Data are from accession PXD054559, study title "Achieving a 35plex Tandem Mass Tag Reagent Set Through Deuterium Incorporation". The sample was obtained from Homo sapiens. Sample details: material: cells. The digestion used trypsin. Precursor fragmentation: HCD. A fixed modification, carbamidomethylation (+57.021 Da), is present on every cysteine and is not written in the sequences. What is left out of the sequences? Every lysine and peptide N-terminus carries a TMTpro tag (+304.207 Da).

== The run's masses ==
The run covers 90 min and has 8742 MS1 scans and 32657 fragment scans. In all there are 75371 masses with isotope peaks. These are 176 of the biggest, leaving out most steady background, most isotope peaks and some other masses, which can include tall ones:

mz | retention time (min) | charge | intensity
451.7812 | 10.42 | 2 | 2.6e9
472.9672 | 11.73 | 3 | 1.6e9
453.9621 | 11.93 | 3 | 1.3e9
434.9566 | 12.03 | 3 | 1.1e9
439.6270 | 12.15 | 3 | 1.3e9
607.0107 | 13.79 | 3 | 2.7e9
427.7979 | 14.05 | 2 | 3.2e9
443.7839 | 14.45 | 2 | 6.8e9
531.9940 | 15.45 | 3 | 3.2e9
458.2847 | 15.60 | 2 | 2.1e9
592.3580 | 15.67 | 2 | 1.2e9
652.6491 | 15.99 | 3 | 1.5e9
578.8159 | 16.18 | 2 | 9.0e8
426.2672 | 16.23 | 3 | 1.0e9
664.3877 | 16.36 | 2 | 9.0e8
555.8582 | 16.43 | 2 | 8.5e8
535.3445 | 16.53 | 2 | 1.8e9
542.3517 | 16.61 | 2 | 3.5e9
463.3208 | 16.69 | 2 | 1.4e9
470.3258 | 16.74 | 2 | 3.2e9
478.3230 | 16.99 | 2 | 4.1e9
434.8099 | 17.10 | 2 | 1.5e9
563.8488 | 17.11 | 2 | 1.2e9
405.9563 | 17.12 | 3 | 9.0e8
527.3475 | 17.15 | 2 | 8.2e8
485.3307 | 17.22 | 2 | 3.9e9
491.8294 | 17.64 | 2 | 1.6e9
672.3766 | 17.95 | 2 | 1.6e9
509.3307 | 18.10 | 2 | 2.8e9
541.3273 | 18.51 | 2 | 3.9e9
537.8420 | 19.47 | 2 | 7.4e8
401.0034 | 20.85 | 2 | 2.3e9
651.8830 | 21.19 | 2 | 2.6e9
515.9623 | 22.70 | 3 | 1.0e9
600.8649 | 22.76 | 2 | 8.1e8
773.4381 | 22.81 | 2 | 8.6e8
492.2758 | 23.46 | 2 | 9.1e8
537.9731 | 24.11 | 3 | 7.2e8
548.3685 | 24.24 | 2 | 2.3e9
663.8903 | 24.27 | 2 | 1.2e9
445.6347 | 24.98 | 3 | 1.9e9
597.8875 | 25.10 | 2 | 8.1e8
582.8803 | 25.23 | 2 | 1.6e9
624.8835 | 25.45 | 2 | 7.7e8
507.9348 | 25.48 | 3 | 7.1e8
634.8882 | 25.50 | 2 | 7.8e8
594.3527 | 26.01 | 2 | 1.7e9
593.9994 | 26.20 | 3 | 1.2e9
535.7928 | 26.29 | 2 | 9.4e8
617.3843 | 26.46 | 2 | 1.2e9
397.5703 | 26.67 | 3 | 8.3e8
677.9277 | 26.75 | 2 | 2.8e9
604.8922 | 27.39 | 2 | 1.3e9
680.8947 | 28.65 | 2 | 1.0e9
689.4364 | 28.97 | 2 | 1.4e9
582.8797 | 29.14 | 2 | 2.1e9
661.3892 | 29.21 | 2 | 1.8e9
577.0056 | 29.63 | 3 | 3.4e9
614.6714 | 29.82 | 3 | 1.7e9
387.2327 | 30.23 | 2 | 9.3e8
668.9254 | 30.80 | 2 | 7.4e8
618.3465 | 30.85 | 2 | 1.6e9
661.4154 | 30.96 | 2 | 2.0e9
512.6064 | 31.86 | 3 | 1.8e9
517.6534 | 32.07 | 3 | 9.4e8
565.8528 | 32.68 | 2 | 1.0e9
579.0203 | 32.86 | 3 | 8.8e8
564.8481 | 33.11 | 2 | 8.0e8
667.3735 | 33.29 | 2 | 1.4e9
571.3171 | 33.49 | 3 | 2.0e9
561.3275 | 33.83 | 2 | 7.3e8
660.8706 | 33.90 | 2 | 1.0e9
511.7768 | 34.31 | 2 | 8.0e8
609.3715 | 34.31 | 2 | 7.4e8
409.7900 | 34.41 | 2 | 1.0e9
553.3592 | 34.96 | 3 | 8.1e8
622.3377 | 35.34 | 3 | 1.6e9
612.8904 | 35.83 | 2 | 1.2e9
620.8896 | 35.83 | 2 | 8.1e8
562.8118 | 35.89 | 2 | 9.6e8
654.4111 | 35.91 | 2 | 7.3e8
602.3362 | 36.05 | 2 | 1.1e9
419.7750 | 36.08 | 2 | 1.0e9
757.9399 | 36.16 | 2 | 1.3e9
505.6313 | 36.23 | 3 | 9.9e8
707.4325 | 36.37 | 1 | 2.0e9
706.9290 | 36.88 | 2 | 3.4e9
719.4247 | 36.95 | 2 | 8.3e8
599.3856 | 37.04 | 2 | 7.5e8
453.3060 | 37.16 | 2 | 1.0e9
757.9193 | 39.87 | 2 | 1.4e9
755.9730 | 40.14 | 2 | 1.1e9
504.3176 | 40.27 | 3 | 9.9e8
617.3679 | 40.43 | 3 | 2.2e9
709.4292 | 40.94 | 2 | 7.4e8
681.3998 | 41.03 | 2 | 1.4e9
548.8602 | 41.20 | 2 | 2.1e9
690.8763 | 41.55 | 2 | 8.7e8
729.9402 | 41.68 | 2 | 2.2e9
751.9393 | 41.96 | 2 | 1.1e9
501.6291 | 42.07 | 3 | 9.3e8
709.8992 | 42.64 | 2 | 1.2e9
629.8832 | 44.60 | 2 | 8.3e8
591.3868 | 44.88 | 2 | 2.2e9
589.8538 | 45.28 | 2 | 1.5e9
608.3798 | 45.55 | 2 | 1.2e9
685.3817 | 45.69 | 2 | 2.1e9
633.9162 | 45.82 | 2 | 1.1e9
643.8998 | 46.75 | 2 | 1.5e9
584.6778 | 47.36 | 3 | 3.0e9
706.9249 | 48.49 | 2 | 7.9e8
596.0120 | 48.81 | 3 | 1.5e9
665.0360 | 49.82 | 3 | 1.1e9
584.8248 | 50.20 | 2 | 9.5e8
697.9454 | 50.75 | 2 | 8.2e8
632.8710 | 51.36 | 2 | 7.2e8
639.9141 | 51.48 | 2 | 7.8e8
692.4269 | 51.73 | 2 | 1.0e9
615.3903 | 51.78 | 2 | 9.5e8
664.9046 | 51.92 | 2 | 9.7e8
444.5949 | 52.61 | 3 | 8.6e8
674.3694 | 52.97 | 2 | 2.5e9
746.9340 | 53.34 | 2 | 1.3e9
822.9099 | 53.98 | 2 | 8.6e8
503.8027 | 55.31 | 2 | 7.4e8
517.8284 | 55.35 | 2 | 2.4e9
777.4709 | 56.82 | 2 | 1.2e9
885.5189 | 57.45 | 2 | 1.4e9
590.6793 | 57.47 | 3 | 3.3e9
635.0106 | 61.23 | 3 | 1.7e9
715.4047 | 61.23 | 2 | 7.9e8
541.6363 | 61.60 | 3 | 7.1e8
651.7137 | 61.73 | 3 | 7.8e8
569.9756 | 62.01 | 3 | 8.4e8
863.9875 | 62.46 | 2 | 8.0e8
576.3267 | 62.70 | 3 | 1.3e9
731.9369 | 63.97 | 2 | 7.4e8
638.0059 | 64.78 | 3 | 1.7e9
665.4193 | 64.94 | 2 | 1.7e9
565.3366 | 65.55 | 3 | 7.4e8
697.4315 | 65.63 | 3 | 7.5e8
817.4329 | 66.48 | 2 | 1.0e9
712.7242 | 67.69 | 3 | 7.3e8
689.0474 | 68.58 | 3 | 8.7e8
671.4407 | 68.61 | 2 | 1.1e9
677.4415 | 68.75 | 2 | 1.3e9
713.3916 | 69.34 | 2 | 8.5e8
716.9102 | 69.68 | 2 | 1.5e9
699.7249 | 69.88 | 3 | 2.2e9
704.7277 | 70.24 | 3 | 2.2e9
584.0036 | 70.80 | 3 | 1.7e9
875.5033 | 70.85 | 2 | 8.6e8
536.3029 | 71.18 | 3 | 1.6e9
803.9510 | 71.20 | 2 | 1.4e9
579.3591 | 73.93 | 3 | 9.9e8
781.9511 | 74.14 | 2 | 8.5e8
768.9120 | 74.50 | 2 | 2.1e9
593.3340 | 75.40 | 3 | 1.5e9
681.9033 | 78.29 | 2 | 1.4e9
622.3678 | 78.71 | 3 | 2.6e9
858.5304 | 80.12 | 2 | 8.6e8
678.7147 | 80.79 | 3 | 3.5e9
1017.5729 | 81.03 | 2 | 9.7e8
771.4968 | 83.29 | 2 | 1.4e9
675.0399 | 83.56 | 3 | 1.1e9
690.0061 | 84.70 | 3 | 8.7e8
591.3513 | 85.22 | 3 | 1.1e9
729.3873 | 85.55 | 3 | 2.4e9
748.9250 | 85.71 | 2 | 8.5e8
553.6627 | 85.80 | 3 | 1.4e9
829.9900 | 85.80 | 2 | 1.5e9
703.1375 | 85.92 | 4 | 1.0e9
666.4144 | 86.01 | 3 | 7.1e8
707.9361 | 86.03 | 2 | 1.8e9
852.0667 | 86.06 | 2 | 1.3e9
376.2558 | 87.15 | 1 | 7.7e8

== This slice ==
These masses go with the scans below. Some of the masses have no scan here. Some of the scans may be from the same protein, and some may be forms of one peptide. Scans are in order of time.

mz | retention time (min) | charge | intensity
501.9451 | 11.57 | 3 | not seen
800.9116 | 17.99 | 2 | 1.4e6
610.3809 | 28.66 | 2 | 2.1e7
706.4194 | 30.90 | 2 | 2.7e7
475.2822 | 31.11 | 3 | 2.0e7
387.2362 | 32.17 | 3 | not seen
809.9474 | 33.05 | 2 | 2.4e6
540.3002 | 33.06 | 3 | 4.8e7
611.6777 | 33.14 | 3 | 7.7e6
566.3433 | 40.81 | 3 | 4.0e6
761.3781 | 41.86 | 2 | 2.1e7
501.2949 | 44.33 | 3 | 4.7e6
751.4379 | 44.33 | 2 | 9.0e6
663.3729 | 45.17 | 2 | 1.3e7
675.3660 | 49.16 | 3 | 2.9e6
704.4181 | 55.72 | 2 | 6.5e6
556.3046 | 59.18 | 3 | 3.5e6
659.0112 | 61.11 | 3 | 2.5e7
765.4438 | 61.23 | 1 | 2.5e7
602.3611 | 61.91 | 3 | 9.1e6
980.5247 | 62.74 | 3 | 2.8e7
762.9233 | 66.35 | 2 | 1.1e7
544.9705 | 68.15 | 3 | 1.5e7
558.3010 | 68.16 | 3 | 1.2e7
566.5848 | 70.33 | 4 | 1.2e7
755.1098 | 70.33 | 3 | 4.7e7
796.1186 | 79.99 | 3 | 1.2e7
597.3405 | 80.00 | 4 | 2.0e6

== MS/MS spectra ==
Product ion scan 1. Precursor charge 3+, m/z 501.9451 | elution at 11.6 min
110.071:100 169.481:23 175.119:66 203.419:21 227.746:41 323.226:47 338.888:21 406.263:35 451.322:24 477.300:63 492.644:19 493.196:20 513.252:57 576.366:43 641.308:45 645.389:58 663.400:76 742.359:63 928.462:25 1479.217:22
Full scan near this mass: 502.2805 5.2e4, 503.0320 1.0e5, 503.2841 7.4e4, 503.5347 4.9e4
Labelled peaks:
| m/z | ion |
|---|---|
| 175.119 | y1 +R |
| 513.252 | y5 |
| 641.308 | y6 +Q |
| 742.359 | y7 +T |
| 928.462 | y9 +SV |
| 406.263 | b1 +T |
| 477.300 | b2 +A |
| 576.366 | b3 +V |
| 663.400 | b4 +S |
| 645.389 | b4-H2O |
| 110.071 | imm(H) |
Call: TAVSVTQGGHSR (almost certain, 99%)
From: Pre-B-cell leukemia transcription factor 2 (PBX2, P40425)

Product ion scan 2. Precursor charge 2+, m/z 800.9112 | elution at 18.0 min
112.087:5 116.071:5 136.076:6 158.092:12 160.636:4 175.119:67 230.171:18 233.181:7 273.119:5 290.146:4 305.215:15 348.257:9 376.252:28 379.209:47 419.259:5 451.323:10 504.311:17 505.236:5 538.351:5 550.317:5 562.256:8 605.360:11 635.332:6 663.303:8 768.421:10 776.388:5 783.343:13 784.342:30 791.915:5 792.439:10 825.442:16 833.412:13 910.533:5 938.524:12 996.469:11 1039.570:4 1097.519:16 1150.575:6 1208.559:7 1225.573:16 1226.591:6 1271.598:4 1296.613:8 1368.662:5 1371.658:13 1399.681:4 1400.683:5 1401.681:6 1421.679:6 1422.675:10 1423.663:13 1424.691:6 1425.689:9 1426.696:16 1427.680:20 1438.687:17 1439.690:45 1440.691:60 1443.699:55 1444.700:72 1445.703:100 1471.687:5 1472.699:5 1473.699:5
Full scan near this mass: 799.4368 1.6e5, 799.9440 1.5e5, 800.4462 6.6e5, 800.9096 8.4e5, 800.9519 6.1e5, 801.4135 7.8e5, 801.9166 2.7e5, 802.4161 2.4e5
Labelled peaks:
| m/z | ion |
|---|---|
| 175.119 | y1 +R |
| 290.146 | y2 +D |
| 505.236 | y4 +SQ |
| 562.256 | y5 +G |
| 663.303 | y6 +T |
| 776.388 | y7 +L |
| 833.412 | y8 +G |
| 996.469 | y9 +Y |
| 1097.519 | y10 +T |
| 1225.573 | y11 +Q |
| 376.252 | b1 +A |
| 504.311 | b2 +Q |
| 605.360 | b3 +T |
| 768.421 | b4 +Y |
| 825.442 | b5 +G |
| 938.524 | b6 +L |
| 1039.570 | b7 +T |
| 1426.696 | b11 |
| 158.092 | y1-NH3 |
| 273.119 | y2-NH3 |
| 1208.559 | y11-NH3 |
| 348.257 | a1 |
| 910.533 | a6 |
| 791.915 | prec-H2O²⁺ |
| 112.087 | imm(R-NH3) |
| 136.076 | imm(Y) |
| 305.215 | tag ion |
Call: AQTYGLTGSQDR (highly likely, 90%)
From: Ubiquitin-like modifier-activating enzyme 1 (UBA1, P22314)

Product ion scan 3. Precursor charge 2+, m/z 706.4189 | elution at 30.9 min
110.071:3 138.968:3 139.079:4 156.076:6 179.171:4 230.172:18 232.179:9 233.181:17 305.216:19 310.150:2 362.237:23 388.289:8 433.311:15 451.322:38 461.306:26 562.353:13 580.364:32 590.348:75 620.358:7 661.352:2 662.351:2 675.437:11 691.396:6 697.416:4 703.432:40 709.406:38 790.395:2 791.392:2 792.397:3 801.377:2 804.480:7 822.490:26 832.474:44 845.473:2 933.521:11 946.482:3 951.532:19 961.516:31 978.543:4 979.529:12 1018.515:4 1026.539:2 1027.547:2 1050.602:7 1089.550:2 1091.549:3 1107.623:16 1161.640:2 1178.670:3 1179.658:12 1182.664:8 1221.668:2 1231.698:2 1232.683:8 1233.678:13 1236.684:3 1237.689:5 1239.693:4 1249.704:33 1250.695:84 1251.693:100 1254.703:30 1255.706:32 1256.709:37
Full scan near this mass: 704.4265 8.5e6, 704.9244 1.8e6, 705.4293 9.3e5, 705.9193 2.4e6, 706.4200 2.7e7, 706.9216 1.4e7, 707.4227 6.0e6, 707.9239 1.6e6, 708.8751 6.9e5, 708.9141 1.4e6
Labelled peaks:
| m/z | ion |
|---|---|
| 451.322 | y1 +K |
| 580.364 | y2 +E |
| 709.406 | y3 +E |
| 822.490 | y4 +I |
| 951.532 | y5 +E |
| 1050.602 | y6 +V |
| 362.237 | b1 +G |
| 461.306 | b2 +V |
| 590.348 | b3 +E |
| 703.432 | b4 +I |
| 832.474 | b5 +E |
| 961.516 | b6 +E |
| 691.396 | y3-H2O |
| 804.480 | y4-H2O |
| 933.521 | y5-H2O |
| 433.311 | a2 |
| 562.353 | a3 |
| 675.437 | a4 |
| 697.416 | prec-H2O²⁺ |
| 305.216 | tag ion |
Call: GVEIEEK (more likely than not, 80%); GVELEEK (less likely, 20%)
Mass alone cannot separate the I and L versions.
From: Phosphopantothenate--cysteine ligase (PPCS, Q9HAB8) (or a close relative)

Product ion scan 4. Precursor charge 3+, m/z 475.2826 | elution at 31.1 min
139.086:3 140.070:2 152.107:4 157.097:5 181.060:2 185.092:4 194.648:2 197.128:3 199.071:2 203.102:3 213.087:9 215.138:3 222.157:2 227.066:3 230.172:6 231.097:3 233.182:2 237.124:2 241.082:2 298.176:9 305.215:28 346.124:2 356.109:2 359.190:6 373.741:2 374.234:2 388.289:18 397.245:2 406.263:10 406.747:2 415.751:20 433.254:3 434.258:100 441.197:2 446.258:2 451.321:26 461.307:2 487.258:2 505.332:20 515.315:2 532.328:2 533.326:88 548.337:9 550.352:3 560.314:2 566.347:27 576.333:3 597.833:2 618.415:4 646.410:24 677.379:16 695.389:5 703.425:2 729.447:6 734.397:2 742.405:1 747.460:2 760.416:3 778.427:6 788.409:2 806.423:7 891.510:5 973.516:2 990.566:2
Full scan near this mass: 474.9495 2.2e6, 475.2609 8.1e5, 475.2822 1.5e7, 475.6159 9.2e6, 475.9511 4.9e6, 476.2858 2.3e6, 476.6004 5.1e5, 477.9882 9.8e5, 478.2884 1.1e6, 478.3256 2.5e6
Labelled peaks:
| m/z | ion |
|---|---|
| 451.321 | y1 +K |
| 566.347 | y2 +D |
| 695.389 | y3 +E |
| 778.427 | y4 +T[-18.0106] |
| 891.510 | y5 +L |
| 446.258 | y5²⁺ |
| 434.258 | b1 +E |
| 533.326 | b2 +V |
| 646.410 | b3 +L |
| 729.447 | b4 +T[-18.0106] |
| 973.516 | b6 +ED |
| 548.337 | y2-H2O |
| 677.379 | y3-H2O |
| 760.416 | y4-H2O |
| 515.315 | b2-H2O |
| 406.263 | a1 |
| 505.332 | a2 |
| 618.415 | a3 |
| 185.092 | int T[-18.0106]E-CO |
| 197.128 | int LT[-18.0106] |
| 213.087 | int T[-18.0106]E |
| 441.197 | int LT[-18.0106]ED |
| 305.215 | tag ion |
Call: EVLT[-18.0106]EDK (about even, 50%); EVLTE[-18.0106]DK (less likely, 35%)
Same sequence; the site is what is uncertain.
From: Ubiquitin-like modifier-activating enzyme 1 (UBA1, P22314)

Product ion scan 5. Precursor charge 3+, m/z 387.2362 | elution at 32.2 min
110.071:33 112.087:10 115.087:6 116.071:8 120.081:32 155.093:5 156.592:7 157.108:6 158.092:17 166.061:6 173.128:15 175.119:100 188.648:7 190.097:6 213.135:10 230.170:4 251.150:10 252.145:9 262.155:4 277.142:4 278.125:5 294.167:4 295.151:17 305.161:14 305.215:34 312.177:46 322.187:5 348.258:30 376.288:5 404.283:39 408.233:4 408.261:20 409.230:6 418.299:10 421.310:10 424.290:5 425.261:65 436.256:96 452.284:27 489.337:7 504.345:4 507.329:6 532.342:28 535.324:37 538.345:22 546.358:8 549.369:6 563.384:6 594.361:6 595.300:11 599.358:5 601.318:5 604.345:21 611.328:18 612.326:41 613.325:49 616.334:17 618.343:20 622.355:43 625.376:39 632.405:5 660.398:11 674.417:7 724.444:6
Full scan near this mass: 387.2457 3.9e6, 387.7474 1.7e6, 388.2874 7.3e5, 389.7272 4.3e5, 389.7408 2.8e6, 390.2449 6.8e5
Labelled peaks:
| m/z | ion |
|---|---|
| 175.119 | y1 +R |
| 312.177 | y2 +H |
| 156.592 | y2²⁺ |
| 425.261 | y3 +I |
| 213.135 | y3²⁺ |
| 538.345 | y4 +I |
| 625.376 | y5 +S |
| 724.444 | y6 +V |
| 436.256 | b1 +M |
| 535.324 | b2 +V |
| 622.355 | b3 +S |
| 157.108 | y1-H2O |
| 158.092 | y1-NH3 |
| 294.167 | y2-H2O |
| 295.151 | y2-NH3 |
| 408.233 | y3-NH3 |
| 604.345 | b3-H2O |
| 408.261 | a1 |
| 507.329 | a2 |
| 594.361 | a3 |
| 251.150 | int IH |
| 110.071 | imm(H) |
| 112.087 | imm(R-NH3) |
| 305.215 | tag ion |
Call: MVSIIHR (almost certain, 99%)
From: Pre-B-cell leukemia transcription factor 2 (PBX2, P40425) (or a close relative)

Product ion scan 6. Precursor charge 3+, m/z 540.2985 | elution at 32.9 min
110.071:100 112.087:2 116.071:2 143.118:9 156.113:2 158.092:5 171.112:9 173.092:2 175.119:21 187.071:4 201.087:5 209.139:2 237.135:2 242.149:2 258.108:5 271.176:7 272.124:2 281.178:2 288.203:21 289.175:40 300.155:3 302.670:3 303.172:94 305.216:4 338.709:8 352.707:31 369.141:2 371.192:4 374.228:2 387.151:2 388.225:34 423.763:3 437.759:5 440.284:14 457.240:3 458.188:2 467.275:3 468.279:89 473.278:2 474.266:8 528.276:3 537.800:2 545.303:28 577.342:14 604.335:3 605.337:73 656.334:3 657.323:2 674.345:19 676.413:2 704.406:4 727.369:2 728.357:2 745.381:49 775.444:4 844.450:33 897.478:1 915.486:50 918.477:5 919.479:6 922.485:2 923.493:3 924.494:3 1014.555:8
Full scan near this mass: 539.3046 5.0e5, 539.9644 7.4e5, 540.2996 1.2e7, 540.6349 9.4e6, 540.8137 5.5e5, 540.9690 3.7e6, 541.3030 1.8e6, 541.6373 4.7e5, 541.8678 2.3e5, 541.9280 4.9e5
Labelled peaks:
| m/z | ion |
|---|---|
| 175.119 | y1 +R |
| 288.203 | y2 +L |
| 474.266 | y4 +GE |
| 545.303 | y5 +A |
| 674.345 | y6 +E |
| 745.381 | y7 +A |
| 844.450 | y8 +V |
| 915.486 | y9 +A |
| 1014.555 | y10 +V |
| 468.279 | b1 +Y |
| 605.337 | b2 +H |
| 303.172 | b2²⁺ |
| 704.406 | b3 +V |
| 352.707 | b3²⁺ |
| 775.444 | b4 +A |
| 388.225 | b4²⁺ |
| 437.759 | b5²⁺ +V |
| 473.278 | b6²⁺ +A |
| 537.800 | b7²⁺ +E |
| 158.092 | y1-NH3 |
| 271.176 | y2-NH3 |
| 457.240 | y4-NH3 |
| 528.276 | y5-NH3 |
| 656.334 | y6-H2O |
| 657.323 | y6-NH3 |
| 727.369 | y7-H2O |
| 728.357 | y7-NH3 |
| 897.478 | y9-H2O |
| 440.284 | a1 |
| 577.342 | a2 |
| 676.413 | a3 |
| 143.118 | int VA-CO |
| 171.112 | int VA |
| 173.092 | int AE-CO |
| 187.071 | int GE |
| 201.087 | int AE |
| 209.139 | int HV-CO |
| 237.135 | int HV |
| 242.149 | int AVA |
| 258.108 | int EAG |
| 272.124 | int AEA |
| 300.155 | int VAE |
| 371.192 | int AVAE |
| 387.151 | int EAGE |
| 110.071 | imm(H) |
| 112.087 | imm(R-NH3) |
| 305.216 | tag ion |
Call: YHVAVAEAGELR (almost certain, 99%)
From: Protein bicaudal D homolog 2 (BICD2, Q8TD16)

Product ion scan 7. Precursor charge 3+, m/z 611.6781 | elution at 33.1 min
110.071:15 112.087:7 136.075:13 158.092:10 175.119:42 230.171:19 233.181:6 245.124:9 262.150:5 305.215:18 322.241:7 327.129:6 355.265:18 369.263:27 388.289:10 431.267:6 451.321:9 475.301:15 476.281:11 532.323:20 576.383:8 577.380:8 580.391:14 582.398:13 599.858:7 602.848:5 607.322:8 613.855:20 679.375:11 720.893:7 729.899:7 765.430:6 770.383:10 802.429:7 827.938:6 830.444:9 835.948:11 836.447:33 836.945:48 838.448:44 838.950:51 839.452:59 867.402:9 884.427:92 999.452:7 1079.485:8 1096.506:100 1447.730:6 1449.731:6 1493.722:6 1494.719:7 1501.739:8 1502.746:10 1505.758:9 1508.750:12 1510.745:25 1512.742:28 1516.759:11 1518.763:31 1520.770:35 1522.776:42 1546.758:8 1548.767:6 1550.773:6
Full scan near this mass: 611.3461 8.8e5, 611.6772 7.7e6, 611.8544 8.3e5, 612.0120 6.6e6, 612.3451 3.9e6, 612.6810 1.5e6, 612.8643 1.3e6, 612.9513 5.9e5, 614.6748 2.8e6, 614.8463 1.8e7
Labelled peaks:
| m/z | ion |
|---|---|
| 175.119 | y1 +R |
| 262.150 | y2 +S |
| 476.281 | y4 +TL |
| 607.322 | y5 +M |
| 770.383 | y6 +Y |
| 884.427 | y7 +N |
| 999.452 | y8 +D |
| 1096.506 | y9 +P |
| 369.263 | b1²⁺ +K |
| 475.301 | b3²⁺ +PD |
| 532.323 | b4²⁺ +N |
| 613.855 | b5²⁺ +Y |
| 679.375 | b6²⁺ +M |
| 729.899 | b7²⁺ +T |
| 158.092 | y1-NH3 |
| 245.124 | y2-NH3 |
| 867.402 | y7-NH3 |
| 1079.485 | y9-NH3 |
| 720.893 | b7-H2O²⁺ |
| 327.129 | int PDN |
| 112.087 | imm(R-NH3) |
| 136.075 | imm(Y) |
| 305.215 | tag ion |
Call: KPDNYMTLSR (almost certain, 99%)
From: Tetratricopeptide repeat protein 21B (TTC21B, Q7Z4L5)

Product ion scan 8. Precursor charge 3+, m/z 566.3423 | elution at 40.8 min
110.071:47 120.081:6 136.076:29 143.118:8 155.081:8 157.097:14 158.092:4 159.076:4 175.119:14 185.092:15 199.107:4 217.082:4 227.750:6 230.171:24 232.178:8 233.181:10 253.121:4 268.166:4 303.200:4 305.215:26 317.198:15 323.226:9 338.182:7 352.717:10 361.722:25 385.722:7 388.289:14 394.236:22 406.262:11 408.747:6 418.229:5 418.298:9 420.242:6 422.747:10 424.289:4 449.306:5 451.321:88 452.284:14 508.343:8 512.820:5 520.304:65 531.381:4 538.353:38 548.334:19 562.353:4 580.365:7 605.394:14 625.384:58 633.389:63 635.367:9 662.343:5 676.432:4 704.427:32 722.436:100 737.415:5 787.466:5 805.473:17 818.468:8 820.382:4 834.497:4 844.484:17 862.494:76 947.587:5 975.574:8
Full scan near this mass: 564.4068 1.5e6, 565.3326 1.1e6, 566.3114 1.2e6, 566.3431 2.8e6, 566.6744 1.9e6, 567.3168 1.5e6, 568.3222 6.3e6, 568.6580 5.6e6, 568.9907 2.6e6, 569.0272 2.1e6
Labelled peaks:
| m/z | ion |
|---|---|
| 451.321 | y1 +K |
| 538.353 | y2 +S |
| 625.384 | y3 +S |
| 722.436 | y4 +P |
| 361.722 | y4²⁺ |
| 406.262 | b1 +T |
| 520.304 | b2 +N |
| 633.389 | b3 +L |
| 704.427 | b4 +A |
| 805.473 | b5 +T |
| 862.494 | b6 +G |
| 975.574 | b7 +I |
| 352.717 | y4-H2O²⁺ |
| 787.466 | b5-H2O |
| 844.484 | b6-H2O |
| 605.394 | a3 |
| 676.432 | a4 |
| 834.497 | a6 |
| 947.587 | a7 |
| 157.097 | int PS-CO |
| 159.076 | int TG |
| 185.092 | int PS |
| 268.166 | int GIP |
| 305.215 | tag ion |
Call: TNLATGIPSSK (almost certain, 99%)
From: Transmembrane protein 230 (TMEM230, Q96A57)

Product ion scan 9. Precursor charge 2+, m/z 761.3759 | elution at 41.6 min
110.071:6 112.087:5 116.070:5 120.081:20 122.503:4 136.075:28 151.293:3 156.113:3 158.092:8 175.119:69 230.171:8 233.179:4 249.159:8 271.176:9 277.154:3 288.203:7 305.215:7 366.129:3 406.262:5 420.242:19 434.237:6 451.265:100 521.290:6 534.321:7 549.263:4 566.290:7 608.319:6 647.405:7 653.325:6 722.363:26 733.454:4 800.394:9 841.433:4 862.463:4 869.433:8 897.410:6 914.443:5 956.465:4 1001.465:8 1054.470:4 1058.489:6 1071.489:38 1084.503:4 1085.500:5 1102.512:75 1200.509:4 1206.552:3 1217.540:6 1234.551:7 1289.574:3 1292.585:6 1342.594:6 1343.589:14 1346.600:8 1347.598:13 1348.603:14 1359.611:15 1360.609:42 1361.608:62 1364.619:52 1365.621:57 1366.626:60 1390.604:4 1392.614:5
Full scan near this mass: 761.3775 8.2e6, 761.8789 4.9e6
Labelled peaks:
| m/z | ion |
|---|---|
| 175.119 | y1 +R |
| 288.203 | y2 +I |
| 451.265 | y3 +Y |
| 566.290 | y4 +D |
| 653.325 | y5 +S |
| 800.394 | y6 +F |
| 914.443 | y7 +N |
| 1001.465 | y8 +S |
| 1102.512 | y9 +T |
| 420.242 | b1 +D |
| 521.290 | b2 +T |
| 608.319 | b3 +S |
| 722.363 | b4 +N |
| 869.433 | b5 +F |
| 956.465 | b6 +S |
| 1071.489 | b7 +D |
| 1234.551 | b8 +Y |
| 158.092 | y1-NH3 |
| 271.176 | y2-NH3 |
| 434.237 | y3-NH3 |
| 549.263 | y4-NH3 |
| 897.410 | y7-NH3 |
| 1084.503 | y9-H2O |
| 1085.500 | y9-NH3 |
| 1054.470 | b7-NH3 |
| 1217.540 | b8-NH3 |
| 841.433 | a5 |
| 1206.552 | a8 |
| 249.159 | int YI-CO |
| 277.154 | int YI |
| 366.129 | int SDY |
| 112.087 | imm(R-NH3) |
| 120.081 | imm(F) |
| 136.075 | imm(Y) |
| 305.215 | tag ion |
Call: DTSNFSDYIR (almost certain, 99%)
From: Ubiquitin-like modifier-activating enzyme 1 (UBA1, P22314)

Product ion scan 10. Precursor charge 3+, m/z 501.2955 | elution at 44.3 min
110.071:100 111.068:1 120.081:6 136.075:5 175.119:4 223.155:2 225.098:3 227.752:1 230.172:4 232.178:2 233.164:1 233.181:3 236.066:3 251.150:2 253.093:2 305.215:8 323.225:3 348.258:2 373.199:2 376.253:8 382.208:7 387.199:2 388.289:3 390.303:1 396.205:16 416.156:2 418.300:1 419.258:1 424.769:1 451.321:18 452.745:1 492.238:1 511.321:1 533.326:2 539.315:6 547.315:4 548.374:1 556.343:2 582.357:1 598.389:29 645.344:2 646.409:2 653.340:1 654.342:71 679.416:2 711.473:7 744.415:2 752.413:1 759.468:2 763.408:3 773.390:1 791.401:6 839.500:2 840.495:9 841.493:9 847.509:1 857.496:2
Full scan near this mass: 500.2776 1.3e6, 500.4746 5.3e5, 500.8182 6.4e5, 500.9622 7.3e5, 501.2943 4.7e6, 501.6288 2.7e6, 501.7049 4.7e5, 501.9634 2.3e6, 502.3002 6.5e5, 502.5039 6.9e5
Labelled peaks:
| m/z | ion |
|---|---|
| 451.321 | y1 +K |
| 598.389 | y2 +F |
| 711.473 | y3 +L |
| 424.769 | y4²⁺ +H |
| 376.253 | b1 +A |
| 539.315 | b2 +Y |
| 654.342 | b3 +D |
| 791.401 | b4 +H |
| 396.205 | b4²⁺ |
| 452.745 | b5²⁺ +L |
| 773.390 | b4-H2O |
| 387.199 | b4-H2O²⁺ |
| 348.258 | a1 |
| 511.321 | a2 |
| 763.408 | a4 |
| 223.155 | int HL-CO |
| 225.098 | int DH-CO |
| 251.150 | int HL |
| 253.093 | int DH |
| 416.156 | int YDH |
| 110.071 | imm(H) |
| 120.081 | imm(F) |
| 136.075 | imm(Y) |
| 305.215 | tag ion |
Call: AYDHLFK (almost certain, 99%)
From: Ras-related protein Rab-13 (RAB13, P51153)

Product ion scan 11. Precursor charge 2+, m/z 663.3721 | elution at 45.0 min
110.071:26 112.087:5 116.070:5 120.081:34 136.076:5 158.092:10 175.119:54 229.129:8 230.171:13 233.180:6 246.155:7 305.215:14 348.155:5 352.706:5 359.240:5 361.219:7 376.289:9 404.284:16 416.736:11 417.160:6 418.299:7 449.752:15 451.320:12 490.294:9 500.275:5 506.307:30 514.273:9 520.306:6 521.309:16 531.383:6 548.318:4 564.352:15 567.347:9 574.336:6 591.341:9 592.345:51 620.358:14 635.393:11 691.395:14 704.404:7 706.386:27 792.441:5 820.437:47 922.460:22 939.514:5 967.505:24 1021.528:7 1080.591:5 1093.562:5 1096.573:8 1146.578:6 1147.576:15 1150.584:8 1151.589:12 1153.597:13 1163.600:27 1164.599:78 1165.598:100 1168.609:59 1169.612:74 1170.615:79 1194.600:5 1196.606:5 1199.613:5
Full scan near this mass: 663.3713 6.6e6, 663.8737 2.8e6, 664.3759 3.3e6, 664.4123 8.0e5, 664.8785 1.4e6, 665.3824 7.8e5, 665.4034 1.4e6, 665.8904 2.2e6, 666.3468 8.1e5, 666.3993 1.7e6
Labelled peaks:
| m/z | ion |
|---|---|
| 175.119 | y1 +R |
| 246.155 | y2 +A |
| 359.240 | y3 +L |
| 506.307 | y4 +F |
| 706.386 | y6 +AE |
| 922.460 | y8 +SE |
| 404.284 | b1 +V |
| 620.358 | b3 +SE |
| 691.395 | b4 +A |
| 820.437 | b5 +E |
| 967.505 | b6 +F |
| 1080.591 | b7 +L |
| 158.092 | y1-NH3 |
| 229.129 | y2-NH3 |
| 376.289 | a1 |
| 792.441 | a5 |
| 939.514 | a6 |
| 348.155 | int AEF |
| 417.160 | int SEAE |
| 112.087 | imm(R-NH3) |
| 120.081 | imm(F) |
| 305.215 | tag ion |
Call: VSEAEFLAR (almost certain, 99%)
From: Transcription termination factor 4, mitochondrial (MTERF4, Q7Z6M4)

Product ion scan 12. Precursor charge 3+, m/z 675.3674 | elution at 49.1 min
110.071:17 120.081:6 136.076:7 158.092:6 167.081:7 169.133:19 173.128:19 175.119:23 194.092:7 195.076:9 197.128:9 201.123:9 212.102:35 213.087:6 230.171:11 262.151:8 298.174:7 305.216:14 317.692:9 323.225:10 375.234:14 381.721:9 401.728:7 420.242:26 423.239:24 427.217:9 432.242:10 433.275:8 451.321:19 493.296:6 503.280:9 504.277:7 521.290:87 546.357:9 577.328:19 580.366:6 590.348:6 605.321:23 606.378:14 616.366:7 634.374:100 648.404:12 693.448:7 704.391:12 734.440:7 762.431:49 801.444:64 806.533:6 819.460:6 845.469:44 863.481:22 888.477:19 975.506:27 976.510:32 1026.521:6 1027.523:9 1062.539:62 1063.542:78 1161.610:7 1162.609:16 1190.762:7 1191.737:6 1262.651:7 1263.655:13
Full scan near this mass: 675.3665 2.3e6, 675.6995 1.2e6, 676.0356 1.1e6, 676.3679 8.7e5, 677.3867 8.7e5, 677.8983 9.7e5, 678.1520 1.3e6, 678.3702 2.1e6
Labelled peaks:
| m/z | ion |
|---|---|
| 175.119 | y1 +R |
| 262.151 | y2 +S |
| 375.234 | y3 +I |
| 504.277 | y4 +E |
| 605.321 | y5 +T |
| 704.391 | y6 +V |
| 801.444 | y7 +P |
| 888.477 | y8 +S |
| 975.506 | y9 +S |
| 1062.539 | y10 +S |
| 1161.610 | y11 +V |
| 1262.651 | y12 +T |
| 420.242 | b1 +D |
| 521.290 | b2 +T |
| 634.374 | b3 +L |
| 762.431 | b4 +Q |
| 863.481 | b5 +T |
| 158.092 | y1-NH3 |
| 503.280 | b2-H2O |
| 616.366 | b3-H2O |
| 845.469 | b5-H2O |
| 493.296 | a2 |
| 606.378 | a3 |
| 734.440 | a4 |
| 169.133 | int PV-CO |
| 173.128 | int TV-CO |
| 197.128 | int PV |
| 201.123 | int TV |
| 298.174 | int PVT |
| 427.217 | int PVTE |
| 305.216 | tag ion |
| 976.510 | y9 13C |
| 1063.542 | y10 13C |
Call: DTLQTVSSSPVTEISR (almost certain, 99%)
From: Ligand-dependent nuclear receptor-interacting factor 1 (LRIF1, Q5T3J3)

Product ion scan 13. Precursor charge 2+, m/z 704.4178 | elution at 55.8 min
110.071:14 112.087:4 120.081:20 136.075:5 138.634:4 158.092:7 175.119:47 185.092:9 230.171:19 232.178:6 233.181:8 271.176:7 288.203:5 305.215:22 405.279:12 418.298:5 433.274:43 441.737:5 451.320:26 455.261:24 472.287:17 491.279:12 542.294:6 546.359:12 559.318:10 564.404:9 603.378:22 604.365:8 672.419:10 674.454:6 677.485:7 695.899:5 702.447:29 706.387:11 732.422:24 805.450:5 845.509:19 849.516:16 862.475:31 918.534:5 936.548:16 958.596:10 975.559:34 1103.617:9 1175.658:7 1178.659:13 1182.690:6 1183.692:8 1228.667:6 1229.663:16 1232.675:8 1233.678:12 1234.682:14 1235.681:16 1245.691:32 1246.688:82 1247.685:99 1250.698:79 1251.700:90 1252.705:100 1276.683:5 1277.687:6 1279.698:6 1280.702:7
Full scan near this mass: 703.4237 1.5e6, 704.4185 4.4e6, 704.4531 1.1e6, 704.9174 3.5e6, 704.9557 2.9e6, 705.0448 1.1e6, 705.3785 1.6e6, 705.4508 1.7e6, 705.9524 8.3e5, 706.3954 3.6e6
Labelled peaks:
| m/z | ion |
|---|---|
| 175.119 | y1 +R |
| 288.203 | y2 +L |
| 472.287 | y4 +PS |
| 559.318 | y5 +S |
| 706.387 | y6 +F |
| 805.450 | y7 +V |
| 862.475 | y8 +G |
| 975.559 | y9 +I |
| 433.274 | b1 +Q |
| 546.359 | b2 +I |
| 603.378 | b3 +G |
| 702.447 | b4 +V |
| 849.516 | b5 +F |
| 936.548 | b6 +S |
| 158.092 | y1-NH3 |
| 271.176 | y2-NH3 |
| 455.261 | y4-NH3 |
| 542.294 | y5-NH3 |
| 918.534 | b6-H2O |
| 405.279 | a1 |
| 674.454 | a4 |
| 695.899 | prec-NH3²⁺ |
| 112.087 | imm(R-NH3) |
| 120.081 | imm(F) |
| 305.215 | tag ion |
Call: QIGVFSPSLR (almost certain, 99%)
From: Homologous recombination OB-fold protein (HROB, Q8N3J3)

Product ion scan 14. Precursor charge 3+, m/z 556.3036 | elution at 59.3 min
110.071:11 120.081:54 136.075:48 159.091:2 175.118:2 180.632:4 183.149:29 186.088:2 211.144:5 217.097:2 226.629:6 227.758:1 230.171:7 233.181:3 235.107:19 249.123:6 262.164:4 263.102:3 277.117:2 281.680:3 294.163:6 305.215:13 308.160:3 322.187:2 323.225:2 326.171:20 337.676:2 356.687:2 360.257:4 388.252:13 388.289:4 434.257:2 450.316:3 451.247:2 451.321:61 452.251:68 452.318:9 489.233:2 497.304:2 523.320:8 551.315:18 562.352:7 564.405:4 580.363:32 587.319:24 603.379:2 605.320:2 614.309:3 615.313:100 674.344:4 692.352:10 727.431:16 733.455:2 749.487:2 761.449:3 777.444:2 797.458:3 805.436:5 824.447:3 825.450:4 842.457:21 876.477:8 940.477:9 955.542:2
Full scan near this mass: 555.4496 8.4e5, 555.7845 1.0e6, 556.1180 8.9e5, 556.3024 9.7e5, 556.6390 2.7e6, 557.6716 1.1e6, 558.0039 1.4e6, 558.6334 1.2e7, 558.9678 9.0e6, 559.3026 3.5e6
Labelled peaks:
| m/z | ion |
|---|---|
| 451.321 | y1 +K |
| 580.363 | y2 +E |
| 727.431 | y3 +F |
| 842.457 | y4 +D |
| 955.542 | y5 +I |
| 452.251 | b1 +M[+15.9949] |
| 615.313 | b2 +Y |
| 825.450 | b4 +PI |
| 940.477 | b5 +D |
| 562.352 | y2-H2O |
| 281.680 | y2-H2O²⁺ |
| 824.447 | y4-H2O |
| 551.315 | b2-CH4SO |
| 761.449 | b4-CH4SO |
| 876.477 | b5-CH4SO |
| 587.319 | a2 |
| 797.458 | a4 |
| 183.149 | int PI-CO |
| 211.144 | int PI |
| 235.107 | int DF-CO |
| 249.123 | int FE-CO |
| 263.102 | int DF |
| 277.117 | int FE |
| 326.171 | int PID |
| 489.233 | int YPID |
| 120.081 | imm(F) |
| 136.075 | imm(Y) |
| 305.215 | tag ion |
Call: M[+15.9949]YPIDFEK (almost certain, 99%)
From: Ubiquitin-like modifier-activating enzyme 1 (UBA1, P22314)

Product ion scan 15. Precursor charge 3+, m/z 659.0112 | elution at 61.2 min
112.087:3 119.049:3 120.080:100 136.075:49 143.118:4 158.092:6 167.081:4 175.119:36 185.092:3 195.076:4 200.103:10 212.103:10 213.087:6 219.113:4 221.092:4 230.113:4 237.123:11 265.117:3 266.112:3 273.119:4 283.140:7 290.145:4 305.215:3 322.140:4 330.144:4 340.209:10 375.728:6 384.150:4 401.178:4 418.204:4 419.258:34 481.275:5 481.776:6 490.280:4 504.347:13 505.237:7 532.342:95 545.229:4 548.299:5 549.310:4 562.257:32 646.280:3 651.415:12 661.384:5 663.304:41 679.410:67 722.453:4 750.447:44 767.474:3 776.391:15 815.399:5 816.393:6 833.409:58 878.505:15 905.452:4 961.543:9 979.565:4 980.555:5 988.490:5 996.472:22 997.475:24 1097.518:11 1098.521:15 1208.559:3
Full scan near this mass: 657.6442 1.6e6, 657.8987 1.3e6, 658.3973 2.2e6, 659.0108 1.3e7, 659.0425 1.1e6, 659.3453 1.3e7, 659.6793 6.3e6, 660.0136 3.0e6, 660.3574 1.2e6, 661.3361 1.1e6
Compared with scan 2, this peptide measures about 374.20 Da heavier. Recurring here: scan 2's y2, y4, y5, y6, y7, y8, y9 and y10. Moved by the same mass: scan 2's b1 to 750.447 (b4 here), b2 to 878.505 (b5 here), b3 to 979.565 (b6 here).
Labelled peaks:
| m/z | ion |
|---|---|
| 175.119 | y1 +R |
| 290.145 | y2 +D |
| 418.204 | y3 +Q |
| 505.237 | y4 +S |
| 562.257 | y5 +G |
| 663.304 | y6 +T |
| 776.391 | y7 +L |
| 833.409 | y8 +G |
| 996.472 | y9 +Y |
| 1097.518 | y10 +T |
| 419.258 | b1 +N |
| 532.342 | b2 +L |
| 679.410 | b3 +F |
| 750.447 | b4 +A |
| 878.505 | b5 +Q |
| 979.565 | b6 +T |
| 158.092 | y1-NH3 |
| 273.119 | y2-NH3 |
| 401.178 | y3-NH3 |
| 545.229 | y5-NH3 |
| 646.280 | y6-NH3 |
| 815.399 | y8-H2O |
| 816.393 | y8-NH3 |
| 1208.559 | y11-NH3 |
| 961.543 | b6-H2O |
| 504.347 | a2 |
| 651.415 | a3 |
| 722.453 | a4 |
| 200.103 | int AQ |
| 212.103 | int QT-H2O |
| 219.113 | int FA |
| 221.092 | int YG |
| 230.113 | int QT |
| 237.123 | int TY-CO |
| 265.117 | int TY |
| 322.140 | int TYG |
| 112.087 | imm(R-NH3) |
| 120.080 | imm(F) |
| 136.075 | imm(Y) |
| 305.215 | tag ion |
| 997.475 | y9 13C |
| 1098.521 | y10 13C |
Call: NLFAQTYGLTGSQDR (almost certain, 99%)
From: Ubiquitin-like modifier-activating enzyme 1 (UBA1, P22314)

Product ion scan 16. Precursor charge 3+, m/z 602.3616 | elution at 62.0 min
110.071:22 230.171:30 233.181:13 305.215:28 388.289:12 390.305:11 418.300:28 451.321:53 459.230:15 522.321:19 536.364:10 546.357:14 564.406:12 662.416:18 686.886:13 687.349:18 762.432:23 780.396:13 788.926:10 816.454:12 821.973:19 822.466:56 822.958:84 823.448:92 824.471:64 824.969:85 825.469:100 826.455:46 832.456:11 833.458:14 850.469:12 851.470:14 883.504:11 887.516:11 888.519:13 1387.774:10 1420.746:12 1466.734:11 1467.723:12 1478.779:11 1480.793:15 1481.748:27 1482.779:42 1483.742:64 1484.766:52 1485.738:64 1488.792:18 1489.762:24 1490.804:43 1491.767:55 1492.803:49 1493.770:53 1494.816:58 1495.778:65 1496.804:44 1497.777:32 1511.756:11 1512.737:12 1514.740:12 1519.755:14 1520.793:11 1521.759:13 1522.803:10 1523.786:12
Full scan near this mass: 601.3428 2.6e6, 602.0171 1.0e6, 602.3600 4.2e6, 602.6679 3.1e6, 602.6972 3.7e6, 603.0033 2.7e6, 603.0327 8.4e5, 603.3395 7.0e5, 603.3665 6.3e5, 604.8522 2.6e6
Labelled peaks:
| m/z | ion |
|---|---|
| 451.321 | y1 +K |
| 522.321 | y3²⁺ +CK |
| 1387.774 | y6 +QSE |
| 418.300 | b1 +L |
| 546.357 | b2 +Q |
| 762.432 | b4 +SE |
| 390.305 | a1 |
| 305.215 | tag ion |
Call: LQSECKK (highly likely, 85%); another sequence or form (less likely, 15%)
From: ARF GTPase-activating protein GIT2 (GIT2, Q14161)

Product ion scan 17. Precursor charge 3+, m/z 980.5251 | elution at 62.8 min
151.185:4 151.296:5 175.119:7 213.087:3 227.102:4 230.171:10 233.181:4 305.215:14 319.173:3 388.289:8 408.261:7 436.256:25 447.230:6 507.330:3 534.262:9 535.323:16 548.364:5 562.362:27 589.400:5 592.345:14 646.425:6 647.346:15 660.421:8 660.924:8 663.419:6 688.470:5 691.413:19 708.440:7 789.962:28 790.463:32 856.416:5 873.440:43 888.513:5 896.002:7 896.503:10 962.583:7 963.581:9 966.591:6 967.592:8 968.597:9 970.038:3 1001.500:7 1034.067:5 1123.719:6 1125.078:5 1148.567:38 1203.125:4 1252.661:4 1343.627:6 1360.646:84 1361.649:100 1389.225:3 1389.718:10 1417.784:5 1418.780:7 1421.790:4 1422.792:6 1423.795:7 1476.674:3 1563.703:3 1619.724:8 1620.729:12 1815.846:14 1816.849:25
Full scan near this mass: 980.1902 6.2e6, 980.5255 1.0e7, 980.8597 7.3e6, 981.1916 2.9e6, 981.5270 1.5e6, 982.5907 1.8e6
Labelled peaks:
| m/z | ion |
|---|---|
| 175.119 | y1 +R |
| 319.173 | y3 +GS |
| 447.230 | y5 +GA |
| 534.262 | y6 +S |
| 647.346 | y7 +L |
| 873.440 | y9 +PE |
| 1001.500 | y10 +Q |
| 1148.567 | y11 +F |
| 1360.646 | y13 +PD |
| 1619.724 | y16 +GSD |
| 1815.846 | y18 +PV |
| 436.256 | b1 +M |
| 535.323 | b2 +V |
| 592.345 | b3 +G |
| 691.413 | b4 +V |
| 1123.719 | b5 +K |
| 562.362 | b5²⁺ |
| 660.421 | b7²⁺ +PV |
| 789.962 | b10²⁺ +GSD |
| 896.002 | b12²⁺ +PD |
| 856.416 | y9-NH3 |
| 1343.627 | y13-NH3 |
| 408.261 | a1 |
| 507.330 | a2 |
| 663.419 | a4 |
| 213.087 | int DP |
| 227.102 | int PE |
| 589.400 | int GVK |
| 688.470 | int VGVK |
| 305.215 | tag ion |
| 660.924 | b7²⁺ 13C |
| 790.463 | b10²⁺ 13C |
| 896.503 | b12²⁺ 13C |
| 1361.649 | y13 13C |
| 1620.729 | y16 13C |
| 1816.849 | y18 13C |
Call: MVGVKPVGSDPDFQPELSGAGSR with an M+1 precursor (highly likely, 85%); another sequence or form (less likely, 15%)
From: Thioredoxin-like protein 1 (TXNL1, O43396)

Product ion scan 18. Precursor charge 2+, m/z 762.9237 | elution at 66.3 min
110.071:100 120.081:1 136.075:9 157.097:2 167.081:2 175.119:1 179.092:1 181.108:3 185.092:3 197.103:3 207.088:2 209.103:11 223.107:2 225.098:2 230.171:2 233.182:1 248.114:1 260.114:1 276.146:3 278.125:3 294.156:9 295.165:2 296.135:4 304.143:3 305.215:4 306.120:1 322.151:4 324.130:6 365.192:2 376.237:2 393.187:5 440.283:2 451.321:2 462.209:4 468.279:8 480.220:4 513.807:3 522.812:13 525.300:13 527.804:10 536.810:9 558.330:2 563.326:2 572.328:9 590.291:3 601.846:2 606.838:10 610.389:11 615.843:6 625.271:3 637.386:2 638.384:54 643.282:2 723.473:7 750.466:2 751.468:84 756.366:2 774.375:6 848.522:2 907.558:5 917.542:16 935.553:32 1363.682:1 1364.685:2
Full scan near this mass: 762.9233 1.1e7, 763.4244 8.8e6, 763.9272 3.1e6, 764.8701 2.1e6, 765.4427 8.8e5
Labelled peaks:
| m/z | ion |
|---|---|
| 295.165 | y2 +YL |
| 590.291 | y5 +HAS |
| 774.375 | y7 +PS |
| 468.279 | b1 +Y |
| 525.300 | b2 +G |
| 638.384 | b3 +L |
| 751.468 | b4 +L |
| 848.522 | b5 +P |
| 935.553 | b6 +S |
| 536.810 | b7²⁺ +H |
| 572.328 | b8²⁺ +A |
| 615.843 | b9²⁺ +S |
| 756.366 | y7-H2O |
| 917.542 | b6-H2O |
| 527.804 | b7-H2O²⁺ |
| 563.326 | b8-H2O²⁺ |
| 606.838 | b9-H2O²⁺ |
| 440.283 | a1 |
| 610.389 | a3 |
| 723.473 | a4 |
| 907.558 | a6 |
| 157.097 | int PS-CO |
| 167.081 | int PS-H2O |
| 181.108 | int HA-CO |
| 185.092 | int PS |
| 197.103 | int SH-CO |
| 207.088 | int SH-H2O |
| 209.103 | int HA |
| 225.098 | int SH |
| 278.125 | int SHA-H2O |
| 296.135 | int SHA |
| 304.143 | int PSH-H2O |
| 322.151 | int PSH |
| 393.187 | int PSHA |
| 480.220 | int PSHAS |
| 643.282 | int PSHASY |
| 110.071 | imm(H) |
| 136.075 | imm(Y) |
| 305.215 | tag ion |
Call: YGLLPSHASYL (almost certain, 99%)
From: Threonylcarbamoyl-AMP synthase (YRDC, Q86U90)

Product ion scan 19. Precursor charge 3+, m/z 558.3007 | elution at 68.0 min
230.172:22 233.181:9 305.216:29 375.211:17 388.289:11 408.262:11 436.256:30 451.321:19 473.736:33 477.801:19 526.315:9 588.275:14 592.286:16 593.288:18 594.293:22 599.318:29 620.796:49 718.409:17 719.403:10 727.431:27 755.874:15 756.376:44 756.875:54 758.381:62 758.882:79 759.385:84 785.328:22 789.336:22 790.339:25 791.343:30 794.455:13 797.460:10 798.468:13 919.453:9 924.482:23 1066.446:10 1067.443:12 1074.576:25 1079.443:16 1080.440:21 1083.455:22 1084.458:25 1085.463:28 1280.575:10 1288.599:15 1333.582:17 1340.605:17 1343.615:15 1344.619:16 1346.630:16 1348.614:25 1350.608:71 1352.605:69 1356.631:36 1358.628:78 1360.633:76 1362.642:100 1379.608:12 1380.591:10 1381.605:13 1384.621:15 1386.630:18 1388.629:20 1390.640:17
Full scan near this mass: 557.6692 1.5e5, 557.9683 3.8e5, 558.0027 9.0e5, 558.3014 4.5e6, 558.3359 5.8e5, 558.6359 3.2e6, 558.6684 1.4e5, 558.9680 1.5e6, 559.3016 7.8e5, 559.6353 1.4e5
Labelled peaks:
| m/z | ion |
|---|---|
| 451.321 | y1 +K |
| 727.431 | y3 +FE |
| 1074.576 | y6 +PID[+21.9819] |
| 436.256 | b1 +M |
| 599.318 | b2 +Y |
| 408.262 | a1 |
| 305.216 | tag ion |
Call: MYPIDFEK plus a sodium ion in place of a proton (+21.982 Da), site not determined (less likely, 25%); another sequence or form (more likely than not, 75%)
From: Ubiquitin-like modifier-activating enzyme 1 (UBA1, P22314), if the peptide is right

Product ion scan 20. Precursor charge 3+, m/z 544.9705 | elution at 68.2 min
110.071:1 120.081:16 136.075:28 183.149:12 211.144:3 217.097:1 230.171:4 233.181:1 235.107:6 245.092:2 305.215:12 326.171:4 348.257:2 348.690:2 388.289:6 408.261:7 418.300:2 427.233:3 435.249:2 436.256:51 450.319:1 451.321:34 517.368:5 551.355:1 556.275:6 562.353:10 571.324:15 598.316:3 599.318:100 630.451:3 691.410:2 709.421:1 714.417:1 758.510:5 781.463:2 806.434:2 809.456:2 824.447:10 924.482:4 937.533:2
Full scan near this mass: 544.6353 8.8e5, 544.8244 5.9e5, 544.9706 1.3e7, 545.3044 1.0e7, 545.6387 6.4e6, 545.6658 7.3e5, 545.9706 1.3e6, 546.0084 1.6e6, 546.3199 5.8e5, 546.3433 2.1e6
Labelled peaks:
| m/z | ion |
|---|---|
| 451.321 | y1 +K |
| 562.353 | y2 +E[-18.0106] |
| 709.421 | y3 +F |
| 824.447 | y4 +D |
| 937.533 | y5 +I |
| 436.256 | b1 +M |
| 599.318 | b2 +Y |
| 809.456 | b4 +PI |
| 924.482 | b5 +D |
| 691.410 | y3-H2O |
| 806.434 | y4-H2O |
| 408.261 | a1 |
| 571.324 | a2 |
| 781.463 | a4 |
| 183.149 | int PI-CO |
| 211.144 | int PI |
| 326.171 | int PID |
| 120.081 | imm(F) |
| 136.075 | imm(Y) |
| 305.215 | tag ion |
Call: MYPIDFE[-18.0106]K (highly likely, 90%)
From: Ubiquitin-like modifier-activating enzyme 1 (UBA1, P22314)

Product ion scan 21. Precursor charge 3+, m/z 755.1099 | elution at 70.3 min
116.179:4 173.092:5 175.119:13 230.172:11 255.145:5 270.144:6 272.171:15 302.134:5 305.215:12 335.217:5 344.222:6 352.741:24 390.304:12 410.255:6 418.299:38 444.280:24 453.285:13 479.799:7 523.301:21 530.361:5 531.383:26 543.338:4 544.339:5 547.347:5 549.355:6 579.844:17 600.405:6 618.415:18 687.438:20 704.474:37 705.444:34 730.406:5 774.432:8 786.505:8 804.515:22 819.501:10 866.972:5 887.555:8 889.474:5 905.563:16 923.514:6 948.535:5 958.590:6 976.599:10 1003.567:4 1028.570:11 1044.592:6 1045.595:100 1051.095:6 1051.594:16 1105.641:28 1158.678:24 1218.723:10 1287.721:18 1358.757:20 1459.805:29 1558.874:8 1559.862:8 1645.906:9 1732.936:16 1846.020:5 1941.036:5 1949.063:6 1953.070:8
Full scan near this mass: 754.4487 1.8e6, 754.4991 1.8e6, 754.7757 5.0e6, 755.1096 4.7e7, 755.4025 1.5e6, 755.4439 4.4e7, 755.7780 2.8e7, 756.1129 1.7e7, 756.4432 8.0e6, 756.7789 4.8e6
Labelled peaks:
| m/z | ion |
|---|---|
| 175.119 | y1 +R |
| 272.171 | y2 +P |
| 704.474 | y3 +K |
| 352.741 | y3²⁺ |
| 819.501 | y4 +D |
| 410.255 | y4²⁺ |
| 948.535 | y5 +E |
| 1045.595 | y6 +P |
| 523.301 | y6²⁺ |
| 1158.678 | y7 +L |
| 579.844 | y7²⁺ |
| 1287.721 | y8 +E |
| 1358.757 | y9 +A |
| 1459.805 | y10 +T |
| 730.406 | y10²⁺ |
| 1558.874 | y11 +V |
| 1645.906 | y12 +S |
| 1732.936 | y13 +S |
| 866.972 | y13²⁺ |
| 1846.020 | y14 +L |
| 923.514 | y14²⁺ |
| 418.299 | b1 +L |
| 531.383 | b2 +L |
| 618.415 | b3 +S |
| 705.444 | b4 +S |
| 804.515 | b5 +V |
| 905.563 | b6 +T |
| 976.599 | b7 +A |
| 1105.641 | b8 +E |
| 1218.723 | b9 +L |
| 255.145 | y2-NH3 |
| 1028.570 | y6-NH3 |
| 600.405 | b3-H2O |
| 687.438 | b4-H2O |
| 786.505 | b5-H2O |
| 887.555 | b6-H2O |
| 958.590 | b7-H2O |
| 390.304 | a1 |
| 173.092 | int TA |
| 302.134 | int TAE |
| 530.361 | int KP |
| 774.432 | int PEDK |
| 305.215 | tag ion |
Call: LLSSVTAELPEDKPR (almost certain, 99%)
From: Queuine tRNA-ribosyltransferase accessory subunit 2 (QTRT2, Q9H974)

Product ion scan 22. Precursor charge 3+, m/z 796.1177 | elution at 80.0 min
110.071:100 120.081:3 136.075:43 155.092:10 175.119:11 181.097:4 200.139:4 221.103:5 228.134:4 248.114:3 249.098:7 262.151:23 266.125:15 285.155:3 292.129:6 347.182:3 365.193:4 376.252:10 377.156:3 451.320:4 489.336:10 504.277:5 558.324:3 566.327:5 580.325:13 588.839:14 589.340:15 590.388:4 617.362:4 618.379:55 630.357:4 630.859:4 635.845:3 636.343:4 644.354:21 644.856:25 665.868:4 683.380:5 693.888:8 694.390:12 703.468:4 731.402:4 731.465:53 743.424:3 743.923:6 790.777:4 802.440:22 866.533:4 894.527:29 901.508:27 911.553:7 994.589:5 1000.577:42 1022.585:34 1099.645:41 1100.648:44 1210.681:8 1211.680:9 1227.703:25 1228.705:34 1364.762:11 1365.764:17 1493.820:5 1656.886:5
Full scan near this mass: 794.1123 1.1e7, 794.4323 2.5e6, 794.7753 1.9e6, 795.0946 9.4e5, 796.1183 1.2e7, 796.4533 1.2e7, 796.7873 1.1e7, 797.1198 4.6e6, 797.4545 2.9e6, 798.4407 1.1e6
Labelled peaks:
| m/z | ion |
|---|---|
| 175.119 | y1 +R |
| 262.151 | y2 +S |
| 504.277 | y4 +LE |
| 617.362 | y5 +I |
| 731.402 | y6 +N |
| 802.440 | y7 +A |
| 901.508 | y8 +V |
| 1000.577 | y9 +V |
| 1099.645 | y10 +V |
| 1227.703 | y11 +Q |
| 1364.762 | y12 +H |
| 376.252 | b1 +A |
| 489.336 | b2 +L |
| 618.379 | b3 +E |
| 731.465 | b4 +I |
| 894.527 | b5 +Y |
| 1022.585 | b6 +Q |
| 580.325 | b7²⁺ +H |
| 644.354 | b8²⁺ +Q |
| 693.888 | b9²⁺ +V |
| 743.424 | b10²⁺ +V |
| 1210.681 | y11-NH3 |
| 635.845 | b8-NH3²⁺ |
| 590.388 | a3 |
| 703.468 | a4 |
| 866.533 | a5 |
| 994.589 | a6 |
| 200.139 | int QV-CO |
| 228.134 | int QV |
| 266.125 | int QH |
| 285.155 | int VAN |
| 292.129 | int YQ |
| 365.193 | int HQV |
| 110.071 | imm(H) |
| 136.075 | imm(Y) |
| 636.343 | b8-NH3²⁺ 13C |
| 644.856 | b8²⁺ 13C |
| 694.390 | b9²⁺ 13C |
| 1100.648 | y10 13C |
| 1211.680 | y11-NH3 13C |
| 1228.705 | y11 13C |
| 1365.764 | y12 13C |
Call: ALEIYQHQVVVANILESR (almost certain, 99%)
From: Phosphopantothenate--cysteine ligase (PPCS, Q9HAB8)

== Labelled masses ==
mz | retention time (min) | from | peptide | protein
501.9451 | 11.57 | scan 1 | TAVSVTQGGHSR | PBX2
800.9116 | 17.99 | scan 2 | AQTYGLTGSQDR | UBA1
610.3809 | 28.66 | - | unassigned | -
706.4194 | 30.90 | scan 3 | GVEIEEK (I or L uncertain) | PPCS (or a close relative)
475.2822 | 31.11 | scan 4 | EVLT[-18.0106]EDK (site uncertain) | UBA1
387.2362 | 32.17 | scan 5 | MVSIIHR | PBX2 (or a close relative)
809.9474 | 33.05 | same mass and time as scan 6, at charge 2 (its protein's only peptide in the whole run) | YHVAVAEAGELR | BICD2 (rests on one peptide)
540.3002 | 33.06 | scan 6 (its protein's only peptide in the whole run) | YHVAVAEAGELR | BICD2 (rests on one peptide)
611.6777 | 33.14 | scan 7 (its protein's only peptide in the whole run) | KPDNYMTLSR | TTC21B (rests on one peptide)
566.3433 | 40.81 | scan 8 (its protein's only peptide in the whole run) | TNLATGIPSSK | TMEM230 (rests on one peptide)
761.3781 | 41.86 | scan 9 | DTSNFSDYIR | UBA1
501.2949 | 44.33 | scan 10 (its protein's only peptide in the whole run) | AYDHLFK | RAB13 (rests on one peptide)
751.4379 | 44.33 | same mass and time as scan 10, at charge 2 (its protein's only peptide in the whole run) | AYDHLFK | RAB13 (rests on one peptide)
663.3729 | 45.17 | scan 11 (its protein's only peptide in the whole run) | VSEAEFLAR | MTERF4 (rests on one peptide)
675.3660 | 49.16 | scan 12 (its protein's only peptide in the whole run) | DTLQTVSSSPVTEISR | LRIF1 (rests on one peptide)
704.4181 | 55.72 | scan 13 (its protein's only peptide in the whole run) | QIGVFSPSLR | HROB (rests on one peptide)
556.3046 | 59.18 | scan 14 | M[+15.9949]YPIDFEK | UBA1
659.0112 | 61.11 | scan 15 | NLFAQTYGLTGSQDR | UBA1
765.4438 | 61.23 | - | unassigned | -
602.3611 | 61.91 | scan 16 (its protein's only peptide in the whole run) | LQSECKK | GIT2 (rests on one peptide)
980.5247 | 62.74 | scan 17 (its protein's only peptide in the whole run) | MVGVKPVGSDPDFQPELSGAGSR with an M+1 precursor | TXNL1 (rests on one peptide)
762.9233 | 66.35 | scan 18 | YGLLPSHASYL | YRDC
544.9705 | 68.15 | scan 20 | MYPIDFE[-18.0106]K | UBA1
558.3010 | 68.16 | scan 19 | MYPIDFEK plus a sodium ion in place of a proton (+21.982 Da), site not determined (only a guess) | UBA1, if the peptide is right
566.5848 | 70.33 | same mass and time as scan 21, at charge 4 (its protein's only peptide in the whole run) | LLSSVTAELPEDKPR | QTRT2 (rests on one peptide)
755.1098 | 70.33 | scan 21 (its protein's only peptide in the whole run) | LLSSVTAELPEDKPR | QTRT2 (rests on one peptide)
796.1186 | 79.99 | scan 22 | ALEIYQHQVVVANILESR | PPCS
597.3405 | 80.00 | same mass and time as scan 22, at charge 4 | ALEIYQHQVVVANILESR | PPCS

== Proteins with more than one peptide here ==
- Scans 1 and 5: 2 peptides of Pre-B-cell leukemia transcription factor 2 (PBX2, P40425). These scans cover residues 211-217 and 320-331 of its 430 residues. 1 of the peptides could also come from a close relative.
- Scans 2, 4, 9, 14, 15 and 20: 5 peptides of Ubiquitin-like modifier-activating enzyme 1 (UBA1, P22314). These scans cover residues 279-288, 437-443, 770-784 and 844-851 of its 1058 residues. Scan 19 may belong here too.
- Scans 3 and 22: 2 peptides of Phosphopantothenate--cysteine ligase (PPCS, Q9HAB8). These scans cover residues 246-263 and 288-294 of its 311 residues. 1 of the peptides could also come from a close relative.